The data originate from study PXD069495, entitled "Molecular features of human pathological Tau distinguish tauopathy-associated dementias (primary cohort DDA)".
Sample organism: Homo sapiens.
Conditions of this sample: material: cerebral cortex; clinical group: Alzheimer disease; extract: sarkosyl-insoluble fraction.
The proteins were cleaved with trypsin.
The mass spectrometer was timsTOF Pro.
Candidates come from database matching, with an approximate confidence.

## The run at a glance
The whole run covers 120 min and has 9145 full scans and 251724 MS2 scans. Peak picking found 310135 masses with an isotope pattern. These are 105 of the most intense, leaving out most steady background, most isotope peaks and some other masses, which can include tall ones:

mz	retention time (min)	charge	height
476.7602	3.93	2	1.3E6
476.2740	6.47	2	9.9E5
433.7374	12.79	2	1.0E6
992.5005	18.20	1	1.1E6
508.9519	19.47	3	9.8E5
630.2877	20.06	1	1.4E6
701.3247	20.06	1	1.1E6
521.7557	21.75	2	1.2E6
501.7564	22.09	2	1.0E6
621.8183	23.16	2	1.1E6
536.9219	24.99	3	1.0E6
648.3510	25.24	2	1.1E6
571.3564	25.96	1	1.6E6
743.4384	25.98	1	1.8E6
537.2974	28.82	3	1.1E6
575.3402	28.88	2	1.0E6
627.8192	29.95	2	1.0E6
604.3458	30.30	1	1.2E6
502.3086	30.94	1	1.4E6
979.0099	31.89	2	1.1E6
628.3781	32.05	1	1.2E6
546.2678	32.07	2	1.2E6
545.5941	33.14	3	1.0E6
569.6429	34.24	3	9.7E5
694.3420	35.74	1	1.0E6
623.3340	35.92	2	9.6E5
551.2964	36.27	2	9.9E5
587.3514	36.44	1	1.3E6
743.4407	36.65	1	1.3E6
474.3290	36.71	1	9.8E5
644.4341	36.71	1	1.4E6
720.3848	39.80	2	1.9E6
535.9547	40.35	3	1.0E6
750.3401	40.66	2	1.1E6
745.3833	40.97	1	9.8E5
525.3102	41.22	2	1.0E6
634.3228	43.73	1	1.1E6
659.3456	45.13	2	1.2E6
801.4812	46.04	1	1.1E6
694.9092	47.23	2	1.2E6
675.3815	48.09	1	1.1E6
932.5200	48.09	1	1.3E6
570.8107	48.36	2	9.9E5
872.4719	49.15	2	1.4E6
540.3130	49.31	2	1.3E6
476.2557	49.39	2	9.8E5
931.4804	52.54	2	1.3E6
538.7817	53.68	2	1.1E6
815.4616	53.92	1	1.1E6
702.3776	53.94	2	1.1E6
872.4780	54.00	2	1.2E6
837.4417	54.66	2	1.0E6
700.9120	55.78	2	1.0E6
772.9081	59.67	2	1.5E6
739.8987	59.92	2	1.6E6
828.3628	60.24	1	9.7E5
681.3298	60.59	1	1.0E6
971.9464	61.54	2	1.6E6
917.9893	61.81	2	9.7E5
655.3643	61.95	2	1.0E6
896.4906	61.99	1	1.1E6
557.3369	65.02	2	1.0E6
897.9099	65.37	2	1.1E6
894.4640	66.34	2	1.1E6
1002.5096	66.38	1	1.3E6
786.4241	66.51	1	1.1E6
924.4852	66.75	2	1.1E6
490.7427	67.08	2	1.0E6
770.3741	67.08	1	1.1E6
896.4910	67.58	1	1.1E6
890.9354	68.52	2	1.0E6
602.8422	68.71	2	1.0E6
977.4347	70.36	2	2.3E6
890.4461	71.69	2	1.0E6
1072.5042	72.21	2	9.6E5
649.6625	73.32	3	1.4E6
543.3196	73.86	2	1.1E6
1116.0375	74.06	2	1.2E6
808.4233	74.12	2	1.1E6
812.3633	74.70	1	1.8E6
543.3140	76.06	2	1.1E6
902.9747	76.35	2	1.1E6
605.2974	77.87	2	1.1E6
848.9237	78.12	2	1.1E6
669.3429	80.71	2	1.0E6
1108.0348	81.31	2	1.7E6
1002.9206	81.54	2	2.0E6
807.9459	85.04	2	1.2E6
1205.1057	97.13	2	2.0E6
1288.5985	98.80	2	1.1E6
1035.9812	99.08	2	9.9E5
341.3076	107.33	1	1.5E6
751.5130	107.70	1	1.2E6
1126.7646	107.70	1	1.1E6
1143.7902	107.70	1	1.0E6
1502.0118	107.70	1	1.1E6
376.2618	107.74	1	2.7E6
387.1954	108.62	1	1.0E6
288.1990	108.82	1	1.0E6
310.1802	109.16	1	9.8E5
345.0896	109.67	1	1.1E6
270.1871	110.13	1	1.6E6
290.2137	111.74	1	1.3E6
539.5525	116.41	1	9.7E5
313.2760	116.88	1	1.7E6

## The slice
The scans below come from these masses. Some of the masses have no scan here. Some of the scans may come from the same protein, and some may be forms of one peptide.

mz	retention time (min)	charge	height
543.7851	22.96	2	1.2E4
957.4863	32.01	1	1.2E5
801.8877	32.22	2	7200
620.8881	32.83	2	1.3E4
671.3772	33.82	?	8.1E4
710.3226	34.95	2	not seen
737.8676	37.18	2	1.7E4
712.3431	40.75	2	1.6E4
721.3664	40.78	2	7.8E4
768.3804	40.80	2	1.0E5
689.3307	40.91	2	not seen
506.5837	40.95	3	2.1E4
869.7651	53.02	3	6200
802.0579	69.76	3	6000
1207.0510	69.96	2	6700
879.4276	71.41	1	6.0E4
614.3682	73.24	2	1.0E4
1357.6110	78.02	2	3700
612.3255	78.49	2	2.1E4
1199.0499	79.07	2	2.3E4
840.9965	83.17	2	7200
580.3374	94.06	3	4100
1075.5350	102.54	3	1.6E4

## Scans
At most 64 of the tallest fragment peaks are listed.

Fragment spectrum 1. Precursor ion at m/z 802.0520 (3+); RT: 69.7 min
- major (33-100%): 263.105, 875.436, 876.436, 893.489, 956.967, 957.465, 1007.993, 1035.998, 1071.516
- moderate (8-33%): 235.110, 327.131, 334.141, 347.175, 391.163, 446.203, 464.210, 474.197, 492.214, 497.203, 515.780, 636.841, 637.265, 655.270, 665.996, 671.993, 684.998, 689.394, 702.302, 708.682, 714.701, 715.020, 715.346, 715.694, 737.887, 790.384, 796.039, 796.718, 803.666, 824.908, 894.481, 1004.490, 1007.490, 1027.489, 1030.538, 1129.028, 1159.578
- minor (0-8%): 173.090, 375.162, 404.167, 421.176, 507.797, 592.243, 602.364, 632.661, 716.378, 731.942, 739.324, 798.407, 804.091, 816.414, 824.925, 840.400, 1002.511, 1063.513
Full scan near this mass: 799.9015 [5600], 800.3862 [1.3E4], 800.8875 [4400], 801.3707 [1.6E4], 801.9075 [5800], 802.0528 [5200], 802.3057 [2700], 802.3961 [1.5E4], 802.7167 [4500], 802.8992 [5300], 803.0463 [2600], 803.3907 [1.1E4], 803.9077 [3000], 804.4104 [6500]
Candidates, best first:
1. FDAGTYTC(+71.04)TTLEHGFSQTVVR, firm, 99%
Source protein: Semaphorin-3G (SEMA3G, Q9NS98)
Annotated peaks:
a2 235.110
b2 263.105
b3 334.141
b4 391.163
b5-H2O 474.197
b5 492.214
y9²⁺ 515.780
y5 602.364
y11²⁺ 636.841
b6-H2O 637.265
b6 655.270
y6 689.394
y13²⁺ 737.887
parent-H2O³⁺ 796.039
y14²⁺ 824.908
y15²⁺ 875.436
y8 893.489
y16²⁺ 956.967
y16²⁺+i 957.465
y17²⁺ 1007.490
y17²⁺+i 1007.993
y18-NH3²⁺ 1027.489
y9 1030.538
y18²⁺ 1035.998
y19²⁺ 1071.516
y20²⁺ 1129.028
y10 1159.578

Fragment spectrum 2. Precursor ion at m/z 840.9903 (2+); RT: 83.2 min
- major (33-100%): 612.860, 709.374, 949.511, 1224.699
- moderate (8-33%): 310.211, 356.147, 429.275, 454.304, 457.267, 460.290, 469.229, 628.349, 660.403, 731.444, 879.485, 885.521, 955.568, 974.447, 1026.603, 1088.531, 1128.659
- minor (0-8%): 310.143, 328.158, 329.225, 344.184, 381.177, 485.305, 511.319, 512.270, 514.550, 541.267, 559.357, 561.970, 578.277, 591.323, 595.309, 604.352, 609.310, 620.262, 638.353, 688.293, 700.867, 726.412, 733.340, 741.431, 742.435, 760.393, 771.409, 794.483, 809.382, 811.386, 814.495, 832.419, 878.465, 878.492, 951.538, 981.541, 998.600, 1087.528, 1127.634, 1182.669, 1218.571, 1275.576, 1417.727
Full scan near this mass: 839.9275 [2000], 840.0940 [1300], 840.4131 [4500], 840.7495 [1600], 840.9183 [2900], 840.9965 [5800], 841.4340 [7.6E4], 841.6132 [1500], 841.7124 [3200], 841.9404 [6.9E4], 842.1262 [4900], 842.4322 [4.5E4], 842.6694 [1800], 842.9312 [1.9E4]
Candidates, best first:
1. LTLEPTALTIC(+71.04)PIPK, firm, 99%
Source protein: Butyrophilin subfamily 3 member A3 (BTN3A3, O00478)
Annotated peaks:
b3-H2O 310.211
TLE internal 344.184
a4 429.275
y4 454.304
b4 457.267
y11-NH3²⁺ 604.352
y11²⁺ 612.860
y5 628.349
b7 726.412
y6 741.431
y8 955.568
y9 1026.603
y10 1127.634
y11 1224.699

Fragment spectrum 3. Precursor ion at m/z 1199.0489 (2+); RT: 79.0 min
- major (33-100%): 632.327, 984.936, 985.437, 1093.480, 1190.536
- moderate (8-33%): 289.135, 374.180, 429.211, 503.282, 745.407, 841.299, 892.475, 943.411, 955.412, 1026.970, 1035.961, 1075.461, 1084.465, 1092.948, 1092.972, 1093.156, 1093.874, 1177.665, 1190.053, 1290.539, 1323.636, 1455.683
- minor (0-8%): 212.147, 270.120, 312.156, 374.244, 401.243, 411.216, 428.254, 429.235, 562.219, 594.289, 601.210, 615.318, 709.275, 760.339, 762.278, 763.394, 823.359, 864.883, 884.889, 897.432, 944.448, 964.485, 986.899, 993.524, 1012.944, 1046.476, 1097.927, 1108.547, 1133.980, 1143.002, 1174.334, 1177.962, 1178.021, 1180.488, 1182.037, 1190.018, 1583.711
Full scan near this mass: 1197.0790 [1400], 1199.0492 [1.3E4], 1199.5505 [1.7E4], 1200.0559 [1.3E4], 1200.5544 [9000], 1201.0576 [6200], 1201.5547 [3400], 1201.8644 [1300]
Candidates, best first:
1. IVDTPC(+71.04)NEMNTDTFLEEINK, firm, 99%
Source protein: Probable aminopeptidase NPEPL1 (NPEPL1, Q8NDH3)
Annotated peaks:
y3 374.244
b4-H2O 411.216
b4 429.235
y4 503.282
y5 632.327
y6 745.407
y7 892.475
b8 943.411
y16²⁺ 984.936
y16²⁺+i 985.437
y8 993.524
y18-NH3²⁺ 1084.465
y18²⁺ 1092.972
y18²⁺+i 1093.480
y9 1108.547
y19-NH3²⁺ 1133.980
parent-H2O²⁺ 1190.053
parent-NH3²⁺ 1190.536
y11 1323.636
y13 1583.711

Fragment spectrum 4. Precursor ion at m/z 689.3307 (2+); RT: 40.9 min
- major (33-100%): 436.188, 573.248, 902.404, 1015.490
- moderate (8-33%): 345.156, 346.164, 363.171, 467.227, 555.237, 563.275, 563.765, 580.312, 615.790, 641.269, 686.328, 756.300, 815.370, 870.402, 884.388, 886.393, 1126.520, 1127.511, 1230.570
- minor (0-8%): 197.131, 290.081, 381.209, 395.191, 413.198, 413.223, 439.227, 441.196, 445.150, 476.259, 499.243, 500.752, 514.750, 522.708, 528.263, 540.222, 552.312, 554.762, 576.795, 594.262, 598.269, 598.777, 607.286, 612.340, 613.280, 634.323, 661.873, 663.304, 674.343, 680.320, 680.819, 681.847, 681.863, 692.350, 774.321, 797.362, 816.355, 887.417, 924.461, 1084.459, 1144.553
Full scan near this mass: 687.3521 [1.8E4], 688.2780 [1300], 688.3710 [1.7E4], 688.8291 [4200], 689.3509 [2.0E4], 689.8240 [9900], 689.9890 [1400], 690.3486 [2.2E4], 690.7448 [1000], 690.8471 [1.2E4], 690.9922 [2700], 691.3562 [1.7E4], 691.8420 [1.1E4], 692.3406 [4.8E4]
Candidates, best first:
1. FSQLSELHC(+71.04)DK, firm, 99%
Source protein: Hemoglobin subunit delta (HBD, P02042) (or a close relative)
Annotated peaks:
C(+71.04)D internal 290.081
b3-H2O 345.156
b3 363.171
y3 436.188
SELH internal 467.227
b4 476.259
y8-H2O²⁺ 499.243
LHC(+71.04)D internal 540.222
y4-H2O 555.237
b5 563.275
y9-NH3²⁺ 563.765
y4 573.248
y10-NH3²⁺ 607.286
y10²⁺ 615.790
parent-H2O²⁺ 680.320
parent-NH3²⁺ 680.819
y5 686.328
y6-H2O 797.362
y6 815.370
y7-H2O 884.388
y7 902.404
b8-H2O 924.461
y8 1015.490
y9-NH3 1126.520
y10 1230.570

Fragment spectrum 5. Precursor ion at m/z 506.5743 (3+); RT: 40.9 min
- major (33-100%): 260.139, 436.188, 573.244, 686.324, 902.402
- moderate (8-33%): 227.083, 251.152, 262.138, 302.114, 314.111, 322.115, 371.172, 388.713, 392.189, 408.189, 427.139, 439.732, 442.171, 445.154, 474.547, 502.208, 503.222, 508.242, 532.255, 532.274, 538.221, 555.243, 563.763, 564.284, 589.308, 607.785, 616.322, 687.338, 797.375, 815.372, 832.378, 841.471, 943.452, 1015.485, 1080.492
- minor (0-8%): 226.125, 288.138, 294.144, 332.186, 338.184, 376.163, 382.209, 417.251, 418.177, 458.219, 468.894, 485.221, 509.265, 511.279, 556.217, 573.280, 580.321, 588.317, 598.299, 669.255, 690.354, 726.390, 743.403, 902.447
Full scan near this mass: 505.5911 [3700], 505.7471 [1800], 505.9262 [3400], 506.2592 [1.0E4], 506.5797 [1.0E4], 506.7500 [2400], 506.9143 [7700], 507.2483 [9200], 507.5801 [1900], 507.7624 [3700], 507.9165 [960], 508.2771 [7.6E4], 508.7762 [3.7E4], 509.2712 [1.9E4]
Candidates, best first:
1. GT(-18.01)FSQLSELHC(+71.04)DK, tentative, 45%
2. GTFS(-18.01)QLSELHC(+71.04)DK, tentative, 40%
Localization is not certain.
Source protein: Hemoglobin subunit delta (HBD, P02042) (or a close relative)
Annotated peaks under the best match:
LH internal 251.152
a3 260.139
y2 262.138
b3 288.138
y6²⁺ 408.189
y3-H2O 418.177
HC(+71.04)D internal 427.139
y3 436.188
b5-H2O 485.221
b5 503.222
y8²⁺ 508.242
y4-H2O 555.243
y4-NH3 556.217
y9-NH3²⁺ 563.763
y4 573.244
b6-H2O 598.299
y5 686.324
y6-H2O 797.375
y6 815.372
b8 832.378
y7 902.402
y8 1015.485

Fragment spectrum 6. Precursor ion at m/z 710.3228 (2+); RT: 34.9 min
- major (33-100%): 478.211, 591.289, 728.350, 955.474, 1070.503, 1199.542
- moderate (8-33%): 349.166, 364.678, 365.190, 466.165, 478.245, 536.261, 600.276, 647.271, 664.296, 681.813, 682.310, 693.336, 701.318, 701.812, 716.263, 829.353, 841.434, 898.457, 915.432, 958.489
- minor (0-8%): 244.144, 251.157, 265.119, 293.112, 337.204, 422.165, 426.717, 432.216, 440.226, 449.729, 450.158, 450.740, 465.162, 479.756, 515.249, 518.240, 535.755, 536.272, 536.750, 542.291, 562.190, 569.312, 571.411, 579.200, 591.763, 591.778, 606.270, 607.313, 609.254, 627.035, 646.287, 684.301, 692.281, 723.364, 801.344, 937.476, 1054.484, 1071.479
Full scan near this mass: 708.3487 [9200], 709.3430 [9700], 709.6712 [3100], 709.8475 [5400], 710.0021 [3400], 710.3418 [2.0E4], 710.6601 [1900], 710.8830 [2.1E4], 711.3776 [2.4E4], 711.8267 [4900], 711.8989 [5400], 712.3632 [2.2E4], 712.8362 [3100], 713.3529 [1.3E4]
Candidates, best first:
1. GYEDGGIHLEC(+71.04)R, firm, 99%
Source protein: Butyrophilin subfamily 3 member A3 (BTN3A3, O00478) (or a close relative)
Annotated peaks:
YE-CO internal 265.119
YE internal 293.112
y2 349.166
GGIH internal 365.190
y7²⁺ 449.729
b4 465.162
y3 478.211
y8²⁺ 478.245
y9²⁺ 535.755
b6 579.200
y4 591.289
y10-NH3²⁺ 591.763
y10²⁺ 600.276
a7 664.296
y11²⁺ 681.813
y11²⁺+i 682.310
b7 692.281
parent-H2O²⁺ 701.318
parent-NH3²⁺ 701.812
y5 728.350
b8 829.353
y6 841.434
y7 898.457
y8-H2O 937.476
y8 955.474
y9 1070.503
b10 1071.479
y10 1199.542

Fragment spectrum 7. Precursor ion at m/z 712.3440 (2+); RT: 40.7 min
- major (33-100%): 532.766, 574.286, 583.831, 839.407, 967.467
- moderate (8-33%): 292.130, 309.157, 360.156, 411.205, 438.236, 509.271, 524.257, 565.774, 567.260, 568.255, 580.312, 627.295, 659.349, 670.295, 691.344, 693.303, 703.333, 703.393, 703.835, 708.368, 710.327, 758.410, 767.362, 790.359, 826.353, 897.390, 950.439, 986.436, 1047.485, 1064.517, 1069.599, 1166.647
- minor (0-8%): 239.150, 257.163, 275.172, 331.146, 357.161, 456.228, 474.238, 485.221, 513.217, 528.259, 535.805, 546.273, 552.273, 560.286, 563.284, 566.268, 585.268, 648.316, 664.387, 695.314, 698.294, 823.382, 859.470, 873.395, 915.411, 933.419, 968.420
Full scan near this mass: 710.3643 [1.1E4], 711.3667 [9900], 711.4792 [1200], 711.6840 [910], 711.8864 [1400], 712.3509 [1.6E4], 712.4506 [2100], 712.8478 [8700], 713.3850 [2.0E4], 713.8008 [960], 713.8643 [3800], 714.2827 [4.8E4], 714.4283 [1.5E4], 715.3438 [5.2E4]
Candidates, best first:
1. EFT(-18.01)PQMQAAYQK, good, 85%
Source protein: Hemoglobin subunit delta (HBD, P02042) (or a close relative)
Annotated peaks:
y2-H2O 257.163
y2 275.172
YQ internal 292.130
T(-18.01)PQ internal 309.157
MQA internal 331.146
PQM internal 357.161
b3 360.156
y3 438.236
FT(-18.01)PQ internal 456.228
PQMQ internal 485.221
y4 509.271
y9-NH3²⁺ 524.257
y9²⁺ 532.766
y5-NH3 563.284
y10-NH3²⁺ 565.774
b5-H2O 567.260
y10²⁺ 574.286
y5 580.312
b5 585.268
PQMQAA internal 627.295
y6-NH3 691.344
b6-H2O 698.294
parent-H2O²⁺ 703.333
parent-NH3²⁺ 703.835
y6 708.368
b7-H2O 826.353
y7 839.407
b8-H2O 897.390
b8 915.411
y8-NH3 950.439
y8 967.467
b9-H2O 968.420
b9 986.436
y9-NH3 1047.485
y9 1064.517

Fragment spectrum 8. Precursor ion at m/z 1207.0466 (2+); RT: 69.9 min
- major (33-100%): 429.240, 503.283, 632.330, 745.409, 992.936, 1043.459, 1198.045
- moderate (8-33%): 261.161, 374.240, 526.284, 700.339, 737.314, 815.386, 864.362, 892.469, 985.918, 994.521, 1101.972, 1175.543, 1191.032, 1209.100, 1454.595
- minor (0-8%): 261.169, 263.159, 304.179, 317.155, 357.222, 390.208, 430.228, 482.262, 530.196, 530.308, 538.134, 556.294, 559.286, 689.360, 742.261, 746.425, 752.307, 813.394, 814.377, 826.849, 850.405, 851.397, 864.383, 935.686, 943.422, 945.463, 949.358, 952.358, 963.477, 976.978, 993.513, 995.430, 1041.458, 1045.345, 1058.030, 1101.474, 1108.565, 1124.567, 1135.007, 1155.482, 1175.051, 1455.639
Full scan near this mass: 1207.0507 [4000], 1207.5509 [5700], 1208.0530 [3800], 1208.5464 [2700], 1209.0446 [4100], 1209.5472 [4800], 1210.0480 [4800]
Against scan 3, the neutral mass is about 16.00 Da heavier. Shared peaks include scan 3's b8, y3, y4, y5, y6, y7, y8 and y9. Shifted by that mass, divided by the ion's charge: that scan's y16²⁺ to 992.936.
Candidates, best first:
1. IVDTPC(+71.04)NEM(+15.99)NTDTFLEEINK, firm, 99%
Source protein: Probable aminopeptidase NPEPL1 (NPEPL1, Q8NDH3)
Annotated peaks:
y2 261.161
y3 374.240
b4 429.240
y4 503.283
b5 526.284
y5 632.330
b6 700.339
y6 745.409
b7 814.377
y7 892.469
b8 943.422
y16²⁺ 992.936
y8 993.513
y17²⁺ 1043.459
y9 1108.565
parent-CH4SO²⁺ 1175.051
parent-CH4SO²⁺+i 1175.543
parent-H2O²⁺ 1198.045

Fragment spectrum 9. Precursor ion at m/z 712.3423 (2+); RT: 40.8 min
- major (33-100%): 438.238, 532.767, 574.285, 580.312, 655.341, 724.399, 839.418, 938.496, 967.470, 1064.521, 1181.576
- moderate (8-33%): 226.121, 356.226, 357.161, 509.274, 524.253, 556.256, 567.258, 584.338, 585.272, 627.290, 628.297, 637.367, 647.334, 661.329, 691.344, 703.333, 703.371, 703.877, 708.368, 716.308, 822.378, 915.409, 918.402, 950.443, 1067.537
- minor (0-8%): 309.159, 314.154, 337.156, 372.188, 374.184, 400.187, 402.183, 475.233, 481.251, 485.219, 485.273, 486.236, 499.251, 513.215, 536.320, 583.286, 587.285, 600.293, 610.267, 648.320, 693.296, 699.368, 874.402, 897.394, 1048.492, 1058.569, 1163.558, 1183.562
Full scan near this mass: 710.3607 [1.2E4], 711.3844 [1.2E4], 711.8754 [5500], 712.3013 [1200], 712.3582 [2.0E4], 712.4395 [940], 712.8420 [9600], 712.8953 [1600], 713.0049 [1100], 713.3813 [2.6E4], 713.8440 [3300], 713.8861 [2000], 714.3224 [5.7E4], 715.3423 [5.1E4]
Same precursor as scan 7 and at about the same time. A modification may sit on another residue here, which would move the fragments between the two sites. Recurring here: that scan's y3, y4, y5, y6, y7, y8, y9 and y9²⁺.
Candidates, best first:
1. (-18.01)-EFTPQMQAAYQK, fair, 70%
Source protein: Hemoglobin subunit delta (HBD, P02042) (or a close relative), if the peptide is right
Annotated peaks:
PQ internal 226.121
PQM internal 357.161
MQAA internal 402.183
y3 438.238
PQMQ internal 485.219
y4 509.274
y9-NH3²⁺ 524.253
y9²⁺ 532.767
PQMQA internal 556.256
b5-H2O 567.258
y10-H2O²⁺ 574.285
y5 580.312
y10²⁺ 583.286
b5 585.272
PQMQAA internal 627.290
y11-NH3²⁺ 648.320
y6-NH3 691.344
parent-H2O²⁺ 703.333
y6 708.368
b6 716.308
y7-NH3 822.378
y7 839.418
b8-H2O 897.394
b8 915.409
y8-NH3 950.443
y8 967.470
y9 1064.521

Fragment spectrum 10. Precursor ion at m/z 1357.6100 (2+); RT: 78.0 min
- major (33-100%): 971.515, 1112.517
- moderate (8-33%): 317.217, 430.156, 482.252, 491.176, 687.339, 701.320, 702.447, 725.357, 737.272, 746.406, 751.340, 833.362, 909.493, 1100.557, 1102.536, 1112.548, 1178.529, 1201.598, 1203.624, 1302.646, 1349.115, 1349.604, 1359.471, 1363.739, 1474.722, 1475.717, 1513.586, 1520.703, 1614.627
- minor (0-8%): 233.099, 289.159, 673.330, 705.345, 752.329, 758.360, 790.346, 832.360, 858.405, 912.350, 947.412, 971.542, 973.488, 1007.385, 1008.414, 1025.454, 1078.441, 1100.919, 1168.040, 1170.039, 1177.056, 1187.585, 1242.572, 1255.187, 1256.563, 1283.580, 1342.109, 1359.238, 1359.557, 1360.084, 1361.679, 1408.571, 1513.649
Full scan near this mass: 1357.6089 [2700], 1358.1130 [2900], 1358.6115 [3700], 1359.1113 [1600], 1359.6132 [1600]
Candidates, best first:
1. MTEEPLMC(+71.04)AYC(+71.04)VTEPGAGSDVAGIK, good, 90%
Source protein: Medium-chain specific acyl-CoA dehydrogenase, mitochondrial (ACADM, P11310)
Annotated peaks:
b2 233.099
y3 317.217
b4 491.176
b6 701.320
y8 746.406
b7 832.360
y11 971.515
y12 1100.557
y21²⁺ 1112.517
y22-H2O²⁺ 1168.040
y22²⁺ 1177.056
y13 1201.598
y24-NH3²⁺ 1283.580
parent-NH3²⁺ 1349.115
y15 1474.722
y15+i 1475.717
b12 1513.649

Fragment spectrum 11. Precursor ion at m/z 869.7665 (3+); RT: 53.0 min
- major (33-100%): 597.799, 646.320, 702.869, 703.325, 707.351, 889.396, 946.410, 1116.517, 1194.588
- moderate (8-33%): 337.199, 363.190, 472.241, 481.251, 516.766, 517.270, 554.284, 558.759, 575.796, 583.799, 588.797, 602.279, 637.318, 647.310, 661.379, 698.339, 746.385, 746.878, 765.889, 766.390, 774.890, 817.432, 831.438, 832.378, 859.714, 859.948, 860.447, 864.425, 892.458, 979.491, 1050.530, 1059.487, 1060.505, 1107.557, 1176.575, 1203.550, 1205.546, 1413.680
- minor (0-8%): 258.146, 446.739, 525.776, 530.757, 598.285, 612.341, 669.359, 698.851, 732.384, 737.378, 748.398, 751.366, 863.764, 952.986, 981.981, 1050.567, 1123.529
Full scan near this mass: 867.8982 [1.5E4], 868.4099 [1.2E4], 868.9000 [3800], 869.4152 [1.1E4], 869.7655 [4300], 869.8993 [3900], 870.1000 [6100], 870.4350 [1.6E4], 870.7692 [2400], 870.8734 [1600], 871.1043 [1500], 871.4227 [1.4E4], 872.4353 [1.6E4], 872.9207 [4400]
Candidates, best first: unknown

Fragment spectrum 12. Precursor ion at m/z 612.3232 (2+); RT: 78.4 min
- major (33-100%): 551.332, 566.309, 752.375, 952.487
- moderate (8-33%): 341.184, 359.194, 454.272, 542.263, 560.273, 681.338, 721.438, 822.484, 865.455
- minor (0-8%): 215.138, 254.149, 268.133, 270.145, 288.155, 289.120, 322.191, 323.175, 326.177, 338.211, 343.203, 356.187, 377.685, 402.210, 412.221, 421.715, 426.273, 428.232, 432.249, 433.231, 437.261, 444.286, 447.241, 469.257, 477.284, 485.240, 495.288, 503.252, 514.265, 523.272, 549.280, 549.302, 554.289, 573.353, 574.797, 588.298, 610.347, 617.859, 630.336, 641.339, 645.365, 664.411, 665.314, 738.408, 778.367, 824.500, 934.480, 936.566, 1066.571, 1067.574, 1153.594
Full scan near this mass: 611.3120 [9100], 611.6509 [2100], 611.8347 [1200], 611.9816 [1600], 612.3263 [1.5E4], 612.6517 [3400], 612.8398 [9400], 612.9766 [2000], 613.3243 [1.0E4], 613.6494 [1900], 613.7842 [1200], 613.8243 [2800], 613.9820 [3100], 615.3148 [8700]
Candidates, best first:
1. ASISIADPFFR, firm, 99%
Source protein: Butyrophilin subfamily 3 member A3 (BTN3A3, O00478) (or a close relative)
Annotated peaks:
b3-H2O 254.149
SIS-H2O internal 270.145
SIS internal 288.155
y2 322.191
b4-H2O 341.184
b4 359.194
y7²⁺ 433.231
b5-H2O 454.272
y3 469.257
y4-NH3 549.280
y4 566.309
y5 681.338
y6 752.375
y7 865.455
y8-H2O 934.480
y8 952.487

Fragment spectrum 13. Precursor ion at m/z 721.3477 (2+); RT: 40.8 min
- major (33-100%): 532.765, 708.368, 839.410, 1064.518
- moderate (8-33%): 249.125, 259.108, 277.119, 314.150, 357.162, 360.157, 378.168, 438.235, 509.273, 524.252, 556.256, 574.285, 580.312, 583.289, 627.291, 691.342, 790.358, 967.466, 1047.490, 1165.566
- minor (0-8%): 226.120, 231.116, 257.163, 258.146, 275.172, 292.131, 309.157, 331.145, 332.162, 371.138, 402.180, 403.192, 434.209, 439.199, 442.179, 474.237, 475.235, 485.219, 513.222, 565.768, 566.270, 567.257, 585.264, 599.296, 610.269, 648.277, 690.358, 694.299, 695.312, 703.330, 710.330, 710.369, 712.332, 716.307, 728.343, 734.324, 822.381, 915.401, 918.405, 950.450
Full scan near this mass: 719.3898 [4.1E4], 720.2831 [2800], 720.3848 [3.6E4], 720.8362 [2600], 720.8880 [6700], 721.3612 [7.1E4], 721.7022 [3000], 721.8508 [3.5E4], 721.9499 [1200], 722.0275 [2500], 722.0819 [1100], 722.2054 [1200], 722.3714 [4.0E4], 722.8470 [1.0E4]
Against scan 7, this peptide measures about 18.01 Da heavier. Shared peaks include that scan's y3, y4, y5, y6, y7, y8, y9 and y9²⁺. Moved by the same mass, divided by the ion's charge: that scan's b3 to 378.168, y10²⁺ to 583.289.
Candidates, best first:
1. EFTPQMQAAYQK, firm, 99%
Source protein: Hemoglobin subunit delta (HBD, P02042) (or a close relative)
Annotated peaks:
PQ internal 226.120
a2 249.125
y2-H2O 257.163
y2-NH3 258.146
b2-H2O 259.108
y2 275.172
b2 277.119
YQ internal 292.131
MQA internal 331.145
PQM internal 357.162
b3-H2O 360.157
b3 378.168
MQAA internal 402.180
y3 438.235
FTPQ internal 474.237
PQMQ internal 485.219
y4 509.273
y9-NH3²⁺ 524.252
y9²⁺ 532.765
PQMQA internal 556.256
y10-H2O²⁺ 574.285
y5 580.312
y10²⁺ 583.289
b5-H2O 585.264
PQMQAA internal 627.291
y6-NH3 691.342
y6 708.368
parent-H2O²⁺ 712.332
b6-H2O 716.307
b6 734.324
y7-NH3 822.381
y7 839.410
b8-H2O 915.401
y8-NH3 950.450
y8 967.466
y9-NH3 1047.490
y9 1064.518
y10 1165.566

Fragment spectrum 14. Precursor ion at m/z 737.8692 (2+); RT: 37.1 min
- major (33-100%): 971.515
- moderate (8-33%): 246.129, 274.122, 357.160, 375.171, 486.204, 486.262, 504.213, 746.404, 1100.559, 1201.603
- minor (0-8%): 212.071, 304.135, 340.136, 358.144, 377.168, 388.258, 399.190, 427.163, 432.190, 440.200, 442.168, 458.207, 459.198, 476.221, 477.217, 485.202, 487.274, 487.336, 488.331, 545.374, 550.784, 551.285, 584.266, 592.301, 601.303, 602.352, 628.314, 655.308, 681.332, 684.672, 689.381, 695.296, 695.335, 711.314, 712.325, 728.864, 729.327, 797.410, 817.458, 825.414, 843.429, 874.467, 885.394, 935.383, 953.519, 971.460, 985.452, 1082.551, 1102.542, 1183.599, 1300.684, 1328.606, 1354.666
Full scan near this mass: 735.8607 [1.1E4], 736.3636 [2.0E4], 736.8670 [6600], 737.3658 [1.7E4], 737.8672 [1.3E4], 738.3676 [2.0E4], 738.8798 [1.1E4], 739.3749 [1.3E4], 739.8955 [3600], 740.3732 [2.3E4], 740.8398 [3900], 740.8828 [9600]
Against scan 10, the neutral mass is about 1239.48 Da lighter. Recurring here: scan 10's y8, y11, y12 and y13.
Candidates, best first:
1. C(+71.04)VTEPGAGSDVAGIK, firm, 99%
Source protein: Medium-chain specific acyl-CoA dehydrogenase, mitochondrial (ACADM, P11310)
Annotated peaks:
a2 246.129
b2 274.122
b3-H2O 357.160
b3 375.171
y4 388.258
a4 476.221
PGAGSD internal 485.202
b4-H2O 486.204
y11²⁺ 486.262
b4 504.213
y12²⁺ 550.784
y13-H2O²⁺ 592.301
y13²⁺ 601.303
y6 602.352
y7 689.381
b7-H2O 711.314
parent-H2O²⁺ 728.864
b7 729.327
y8 746.404
y10 874.467
y11-H2O 953.519
y11 971.515
y12-H2O 1082.551
y12 1100.559
y13-H2O 1183.599
y13 1201.603
y14 1300.684
b14 1328.606

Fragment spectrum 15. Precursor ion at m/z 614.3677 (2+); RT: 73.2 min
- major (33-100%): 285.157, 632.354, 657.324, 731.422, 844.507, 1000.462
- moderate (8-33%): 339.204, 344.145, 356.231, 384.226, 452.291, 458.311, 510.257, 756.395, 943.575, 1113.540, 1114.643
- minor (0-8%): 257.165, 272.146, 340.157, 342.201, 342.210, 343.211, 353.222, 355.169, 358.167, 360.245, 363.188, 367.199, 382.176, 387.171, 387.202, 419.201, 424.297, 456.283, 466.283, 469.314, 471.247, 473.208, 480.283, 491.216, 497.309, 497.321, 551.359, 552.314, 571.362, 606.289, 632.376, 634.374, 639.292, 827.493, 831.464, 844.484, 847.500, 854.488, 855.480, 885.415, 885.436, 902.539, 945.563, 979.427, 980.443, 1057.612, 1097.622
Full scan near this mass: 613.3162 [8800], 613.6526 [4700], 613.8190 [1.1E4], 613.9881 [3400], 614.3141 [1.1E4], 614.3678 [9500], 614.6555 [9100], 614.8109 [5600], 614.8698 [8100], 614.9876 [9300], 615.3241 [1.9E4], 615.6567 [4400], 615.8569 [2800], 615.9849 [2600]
Candidates, best first:
1. LGNVLVC(+71.04)VLAR, firm, 99%
Source protein: Hemoglobin subunit delta (HBD, P02042) (or a close relative)
Annotated peaks:
a3 257.165
b3 285.157
y3-NH3 342.210
a4 356.231
b4-NH3 367.199
b4 384.226
y4 458.311
a5 469.314
b5-NH3 480.283
b5 497.309
y5 632.354
y6 731.422
y7-NH3 827.493
y7 844.507
y8 943.575
y9 1057.612
y10-NH3 1097.622
y10 1114.643

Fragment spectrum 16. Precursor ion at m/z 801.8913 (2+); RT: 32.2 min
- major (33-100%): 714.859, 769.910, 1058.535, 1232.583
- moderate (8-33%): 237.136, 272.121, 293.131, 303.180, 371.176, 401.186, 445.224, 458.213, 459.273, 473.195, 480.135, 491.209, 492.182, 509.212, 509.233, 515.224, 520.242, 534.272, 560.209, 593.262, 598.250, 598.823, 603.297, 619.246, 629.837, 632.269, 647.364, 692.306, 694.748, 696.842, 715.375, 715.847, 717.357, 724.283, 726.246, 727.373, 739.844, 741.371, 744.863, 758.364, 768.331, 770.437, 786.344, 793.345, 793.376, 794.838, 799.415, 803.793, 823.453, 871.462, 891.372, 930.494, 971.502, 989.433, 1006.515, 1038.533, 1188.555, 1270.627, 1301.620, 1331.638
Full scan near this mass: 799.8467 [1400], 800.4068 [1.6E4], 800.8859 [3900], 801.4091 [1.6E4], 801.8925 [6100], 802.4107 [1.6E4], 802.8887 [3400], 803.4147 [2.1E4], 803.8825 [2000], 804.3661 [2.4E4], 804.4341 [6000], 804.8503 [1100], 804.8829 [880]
Candidates, best first:
1. SSPVC(+71.04)STAPVETEPK, firm, 99%
Source protein: Autophagy-related protein 2 homolog B (ATG2B, Q96BY7)
Annotated peaks:
b3 272.121
PVC(+71.04) internal 371.176
y5 603.297
b6 632.269
y13²⁺ 714.859
y14²⁺ 758.364
b8-H2O 786.344
parent-NH3²⁺ 793.376
y7 799.415
y9 971.502
y10 1058.535
y11 1232.583
y12 1331.638

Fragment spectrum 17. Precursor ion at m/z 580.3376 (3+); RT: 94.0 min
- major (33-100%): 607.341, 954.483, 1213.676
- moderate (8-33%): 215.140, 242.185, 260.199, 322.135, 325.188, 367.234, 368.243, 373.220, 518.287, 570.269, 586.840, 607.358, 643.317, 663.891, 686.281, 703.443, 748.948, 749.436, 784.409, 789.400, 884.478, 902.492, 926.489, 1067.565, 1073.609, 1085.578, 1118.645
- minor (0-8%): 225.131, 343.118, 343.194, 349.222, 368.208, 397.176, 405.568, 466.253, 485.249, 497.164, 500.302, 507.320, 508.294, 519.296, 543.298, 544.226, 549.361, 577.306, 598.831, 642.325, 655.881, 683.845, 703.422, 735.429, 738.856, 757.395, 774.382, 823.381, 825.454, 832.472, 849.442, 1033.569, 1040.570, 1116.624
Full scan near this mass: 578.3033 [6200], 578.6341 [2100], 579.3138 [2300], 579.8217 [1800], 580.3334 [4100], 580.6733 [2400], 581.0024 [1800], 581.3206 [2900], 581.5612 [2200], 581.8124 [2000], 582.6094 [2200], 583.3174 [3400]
Candidates, best first:
1. ELGIIPTIIRDEELK, firm, 99%
Source protein: Probable aminopeptidase NPEPL1 (NPEPL1, Q8NDH3)
Annotated peaks:
a2 215.140
y2-H2O 242.185
y2 260.199
y8²⁺ 508.294
y4 518.287
y10-NH3²⁺ 598.831
y10²⁺ 607.341
y11²⁺ 663.891
y13²⁺ 748.948
y6 789.400
y7-H2O 884.478
y7 902.492
y9 1116.624
y10 1213.676

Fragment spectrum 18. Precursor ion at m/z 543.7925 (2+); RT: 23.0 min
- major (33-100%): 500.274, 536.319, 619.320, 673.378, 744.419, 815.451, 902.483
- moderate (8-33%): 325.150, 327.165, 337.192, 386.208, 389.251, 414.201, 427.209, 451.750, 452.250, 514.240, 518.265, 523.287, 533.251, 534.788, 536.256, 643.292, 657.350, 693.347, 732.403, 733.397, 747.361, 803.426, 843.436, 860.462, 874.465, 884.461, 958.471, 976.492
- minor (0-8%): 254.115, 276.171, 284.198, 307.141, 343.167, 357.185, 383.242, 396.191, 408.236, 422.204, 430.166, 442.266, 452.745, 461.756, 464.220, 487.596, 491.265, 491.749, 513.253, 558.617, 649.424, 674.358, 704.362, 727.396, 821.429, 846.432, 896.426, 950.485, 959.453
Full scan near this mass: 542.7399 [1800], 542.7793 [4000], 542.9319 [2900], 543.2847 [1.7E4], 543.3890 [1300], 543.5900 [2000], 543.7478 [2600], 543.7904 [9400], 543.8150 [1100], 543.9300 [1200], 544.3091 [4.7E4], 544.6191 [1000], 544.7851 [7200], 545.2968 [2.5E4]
Candidates, best first:
1. SPSAAHFITR, firm, 99%
Source protein: Probable aminopeptidase NPEPL1 (NPEPL1, Q8NDH3)
Annotated peaks:
b3-H2O 254.115
y2 276.171
b4-H2O 325.150
PSAA internal 327.165
y5²⁺ 337.192
b4 343.167
a5 386.208
y3 389.251
b5-H2O 396.191
y7²⁺ 408.236
b5 414.201
AAHF internal 427.209
y8²⁺ 451.750
y9-H2O²⁺ 491.265
y9-NH3²⁺ 491.749
y9²⁺ 500.274
b6-H2O 533.251
parent-H2O²⁺ 534.788
y4 536.319
y5 673.378
y6-NH3 727.396
y6 744.419
y7 815.451
y8-H2O 884.461
y8 902.483

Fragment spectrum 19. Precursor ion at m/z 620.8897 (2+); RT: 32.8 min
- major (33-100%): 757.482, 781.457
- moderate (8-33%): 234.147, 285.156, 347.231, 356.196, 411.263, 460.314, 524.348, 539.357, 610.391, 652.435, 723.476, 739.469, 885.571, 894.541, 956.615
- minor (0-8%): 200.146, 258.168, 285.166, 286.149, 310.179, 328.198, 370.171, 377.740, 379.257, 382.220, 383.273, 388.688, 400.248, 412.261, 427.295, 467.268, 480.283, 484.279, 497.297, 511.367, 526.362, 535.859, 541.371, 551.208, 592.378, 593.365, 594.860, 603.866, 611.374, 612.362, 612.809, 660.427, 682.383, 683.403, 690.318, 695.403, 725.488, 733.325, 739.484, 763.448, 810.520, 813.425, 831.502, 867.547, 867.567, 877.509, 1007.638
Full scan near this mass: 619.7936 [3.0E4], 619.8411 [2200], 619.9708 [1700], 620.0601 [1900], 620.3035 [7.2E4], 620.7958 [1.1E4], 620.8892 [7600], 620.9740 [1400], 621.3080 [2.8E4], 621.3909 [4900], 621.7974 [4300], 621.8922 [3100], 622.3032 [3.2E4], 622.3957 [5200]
Candidates, best first:
1. GNLAKPTVIISK, firm, 99%
Source protein: Myelin P2 protein (PMP2, P02689)
Annotated peaks:
y2 234.147
b3 285.156
a4 328.198
y3 347.231
b4 356.196
b8-H2O²⁺ 382.220
PTVI internal 411.263
TVII internal 427.295
y4 460.314
b5-NH3 467.268
b5 484.279
PTVII internal 524.348
y5-H2O 541.371
y11²⁺ 592.378
PTVIIS internal 611.374
parent-NH3²⁺ 612.362
y6 660.427
b7 682.383
y7-H2O 739.469
y7 757.482
b8-H2O 763.448
b8 781.457
y8-H2O 867.567
b9-NH3 877.509
y8 885.571
b9 894.541
y9 956.615
b10 1007.638

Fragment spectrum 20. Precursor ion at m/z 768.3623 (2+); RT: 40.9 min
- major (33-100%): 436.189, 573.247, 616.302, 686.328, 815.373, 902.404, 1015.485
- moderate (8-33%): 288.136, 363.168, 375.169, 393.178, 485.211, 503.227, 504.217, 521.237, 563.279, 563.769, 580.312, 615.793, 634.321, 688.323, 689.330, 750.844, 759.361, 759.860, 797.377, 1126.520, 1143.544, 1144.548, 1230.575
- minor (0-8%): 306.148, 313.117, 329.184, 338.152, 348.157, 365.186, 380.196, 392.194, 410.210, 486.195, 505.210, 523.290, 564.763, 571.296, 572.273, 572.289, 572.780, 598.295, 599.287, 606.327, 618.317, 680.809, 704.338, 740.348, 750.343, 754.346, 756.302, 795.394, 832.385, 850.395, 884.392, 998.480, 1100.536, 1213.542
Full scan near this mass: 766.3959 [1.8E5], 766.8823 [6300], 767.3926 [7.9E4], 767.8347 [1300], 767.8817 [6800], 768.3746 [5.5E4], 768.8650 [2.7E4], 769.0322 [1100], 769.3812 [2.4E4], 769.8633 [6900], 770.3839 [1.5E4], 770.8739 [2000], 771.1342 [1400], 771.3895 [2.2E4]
Compared with scan 4, this peptide measures about 158.06 Da heavier. The peaks in common include that scan's y3, y4, y5, y6, y7, y8, y10 and y10²⁺. Moved by the same mass: scan 4's b3 to 521.237 (b5 here), b4 to 634.321 (b6 here).
Candidates, best first:
1. GTFSQLSELHC(+71.04)DK, firm, 99%
Source protein: Hemoglobin subunit delta (HBD, P02042) (or a close relative)
Annotated peaks:
b3-H2O 288.136
b3 306.148
SQL internal 329.184
FSQ internal 363.168
b4-H2O 375.169
ELH internal 380.196
b4 393.178
y3 436.189
b5-H2O 503.227
b5-NH3 504.217
b5 521.237
y9-H2O²⁺ 563.279
y9-NH3²⁺ 563.769
y9²⁺ 572.273
y4 573.247
a6 606.327
y10²⁺ 615.793
b6-H2O 616.302
b6 634.321
y11-NH3²⁺ 680.809
y5 686.328
y11²⁺ 689.330
parent-H2O²⁺ 759.361
parent-NH3²⁺ 759.860
y6 815.373
b8-H2O 832.385
b8 850.395
y7-H2O 884.392
y7 902.404
y8 1015.485
b10 1100.536
y9-NH3 1126.520
y9 1143.544
y9+i 1144.548
y10-NH3 1213.542
y10 1230.575

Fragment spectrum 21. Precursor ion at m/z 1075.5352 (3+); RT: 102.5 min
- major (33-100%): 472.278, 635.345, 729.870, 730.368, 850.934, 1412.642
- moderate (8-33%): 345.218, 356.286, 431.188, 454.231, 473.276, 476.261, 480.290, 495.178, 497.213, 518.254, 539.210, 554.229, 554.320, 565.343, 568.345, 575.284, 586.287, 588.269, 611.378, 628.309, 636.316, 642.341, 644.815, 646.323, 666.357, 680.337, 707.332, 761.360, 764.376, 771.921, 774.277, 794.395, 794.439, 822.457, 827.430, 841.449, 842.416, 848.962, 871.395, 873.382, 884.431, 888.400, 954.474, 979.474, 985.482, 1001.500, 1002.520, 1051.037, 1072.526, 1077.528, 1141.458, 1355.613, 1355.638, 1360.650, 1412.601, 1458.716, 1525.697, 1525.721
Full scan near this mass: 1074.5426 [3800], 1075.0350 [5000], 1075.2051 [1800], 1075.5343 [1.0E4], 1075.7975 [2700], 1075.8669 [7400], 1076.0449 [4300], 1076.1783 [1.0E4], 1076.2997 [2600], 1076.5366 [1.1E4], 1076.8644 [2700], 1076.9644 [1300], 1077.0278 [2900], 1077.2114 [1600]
Candidates, best first:
1. AFAGDIANQLATDAVQILGGN(+0.98)GFNTEYPVEK, good, 90%
Source protein: Medium-chain specific acyl-CoA dehydrogenase, mitochondrial (ACADM, P11310)
Annotated peaks:
y4 472.278
b6 575.284
b7-H2O 628.309
y5 635.345
b7 646.323
y6 764.376
b9-NH3 871.395
y8 979.474
b10 1001.500
b11 1072.526
y12 1355.613
y13 1412.642
b15 1458.716
y14 1525.721

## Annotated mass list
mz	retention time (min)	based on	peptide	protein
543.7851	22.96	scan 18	SPSAAHFITR	NPEPL1
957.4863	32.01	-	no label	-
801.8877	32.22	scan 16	SSPVC(+71.04)STAPVETEPK	ATG2B
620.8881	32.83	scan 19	GNLAKPTVIISK	PMP2
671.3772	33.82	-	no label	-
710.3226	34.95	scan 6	GYEDGGIHLEC(+71.04)R	BTN3A3 (or a close relative)
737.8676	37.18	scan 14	C(+71.04)VTEPGAGSDVAGIK	ACADM
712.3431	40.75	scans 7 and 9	EFT(-18.01)PQMQAAYQK	HBD (or a close relative)
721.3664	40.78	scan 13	EFTPQMQAAYQK	HBD (or a close relative)
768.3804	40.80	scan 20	GTFSQLSELHC(+71.04)DK	HBD (or a close relative)
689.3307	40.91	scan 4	FSQLSELHC(+71.04)DK	HBD (or a close relative)
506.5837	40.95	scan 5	GT(-18.01)FSQLSELHC(+71.04)DK (site uncertain)	HBD (or a close relative)
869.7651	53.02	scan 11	no label	-
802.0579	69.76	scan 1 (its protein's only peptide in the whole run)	FDAGTYTC(+71.04)TTLEHGFSQTVVR	SEMA3G (rests on one peptide)
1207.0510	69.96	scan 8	IVDTPC(+71.04)NEM(+15.99)NTDTFLEEINK	NPEPL1
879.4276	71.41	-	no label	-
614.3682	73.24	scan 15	LGNVLVC(+71.04)VLAR	HBD (or a close relative)
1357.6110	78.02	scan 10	MTEEPLMC(+71.04)AYC(+71.04)VTEPGAGSDVAGIK	ACADM
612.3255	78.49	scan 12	ASISIADPFFR	BTN3A3 (or a close relative)
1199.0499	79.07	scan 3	IVDTPC(+71.04)NEMNTDTFLEEINK	NPEPL1
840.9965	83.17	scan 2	LTLEPTALTIC(+71.04)PIPK	BTN3A3
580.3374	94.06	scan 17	ELGIIPTIIRDEELK	NPEPL1
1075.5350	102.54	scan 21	AFAGDIANQLATDAVQILGGN(+0.98)GFNTEYPVEK	ACADM

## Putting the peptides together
- Scans 2, 6 and 12: 3 peptides of Butyrophilin subfamily 3 member A3 (BTN3A3, O00478). These scans cover residues 156-167, 233-243 and 502-516 of its 584 residues. 2 of the peptides could also come from a close relative.
- Scans 3, 8, 17 and 18: 3 peptides of Probable aminopeptidase NPEPL1 (NPEPL1, Q8NDH3). These scans cover residues 88-97, 184-203 and 207-221 of its 523 residues.
- Scans 4, 5, 7, 13, 15 and 20: 4 peptides of Hemoglobin subunit delta (HBD, P02042). These scans cover residues 84-96, 107-117 and 122-133 of its 147 residues. Scan 9 may belong here too.
- Scans 10, 14 and 21: 3 peptides of Medium-chain specific acyl-CoA dehydrogenase, mitochondrial (ACADM, P11310). These scans cover residues 149-173 and 359-389 of its 421 residues.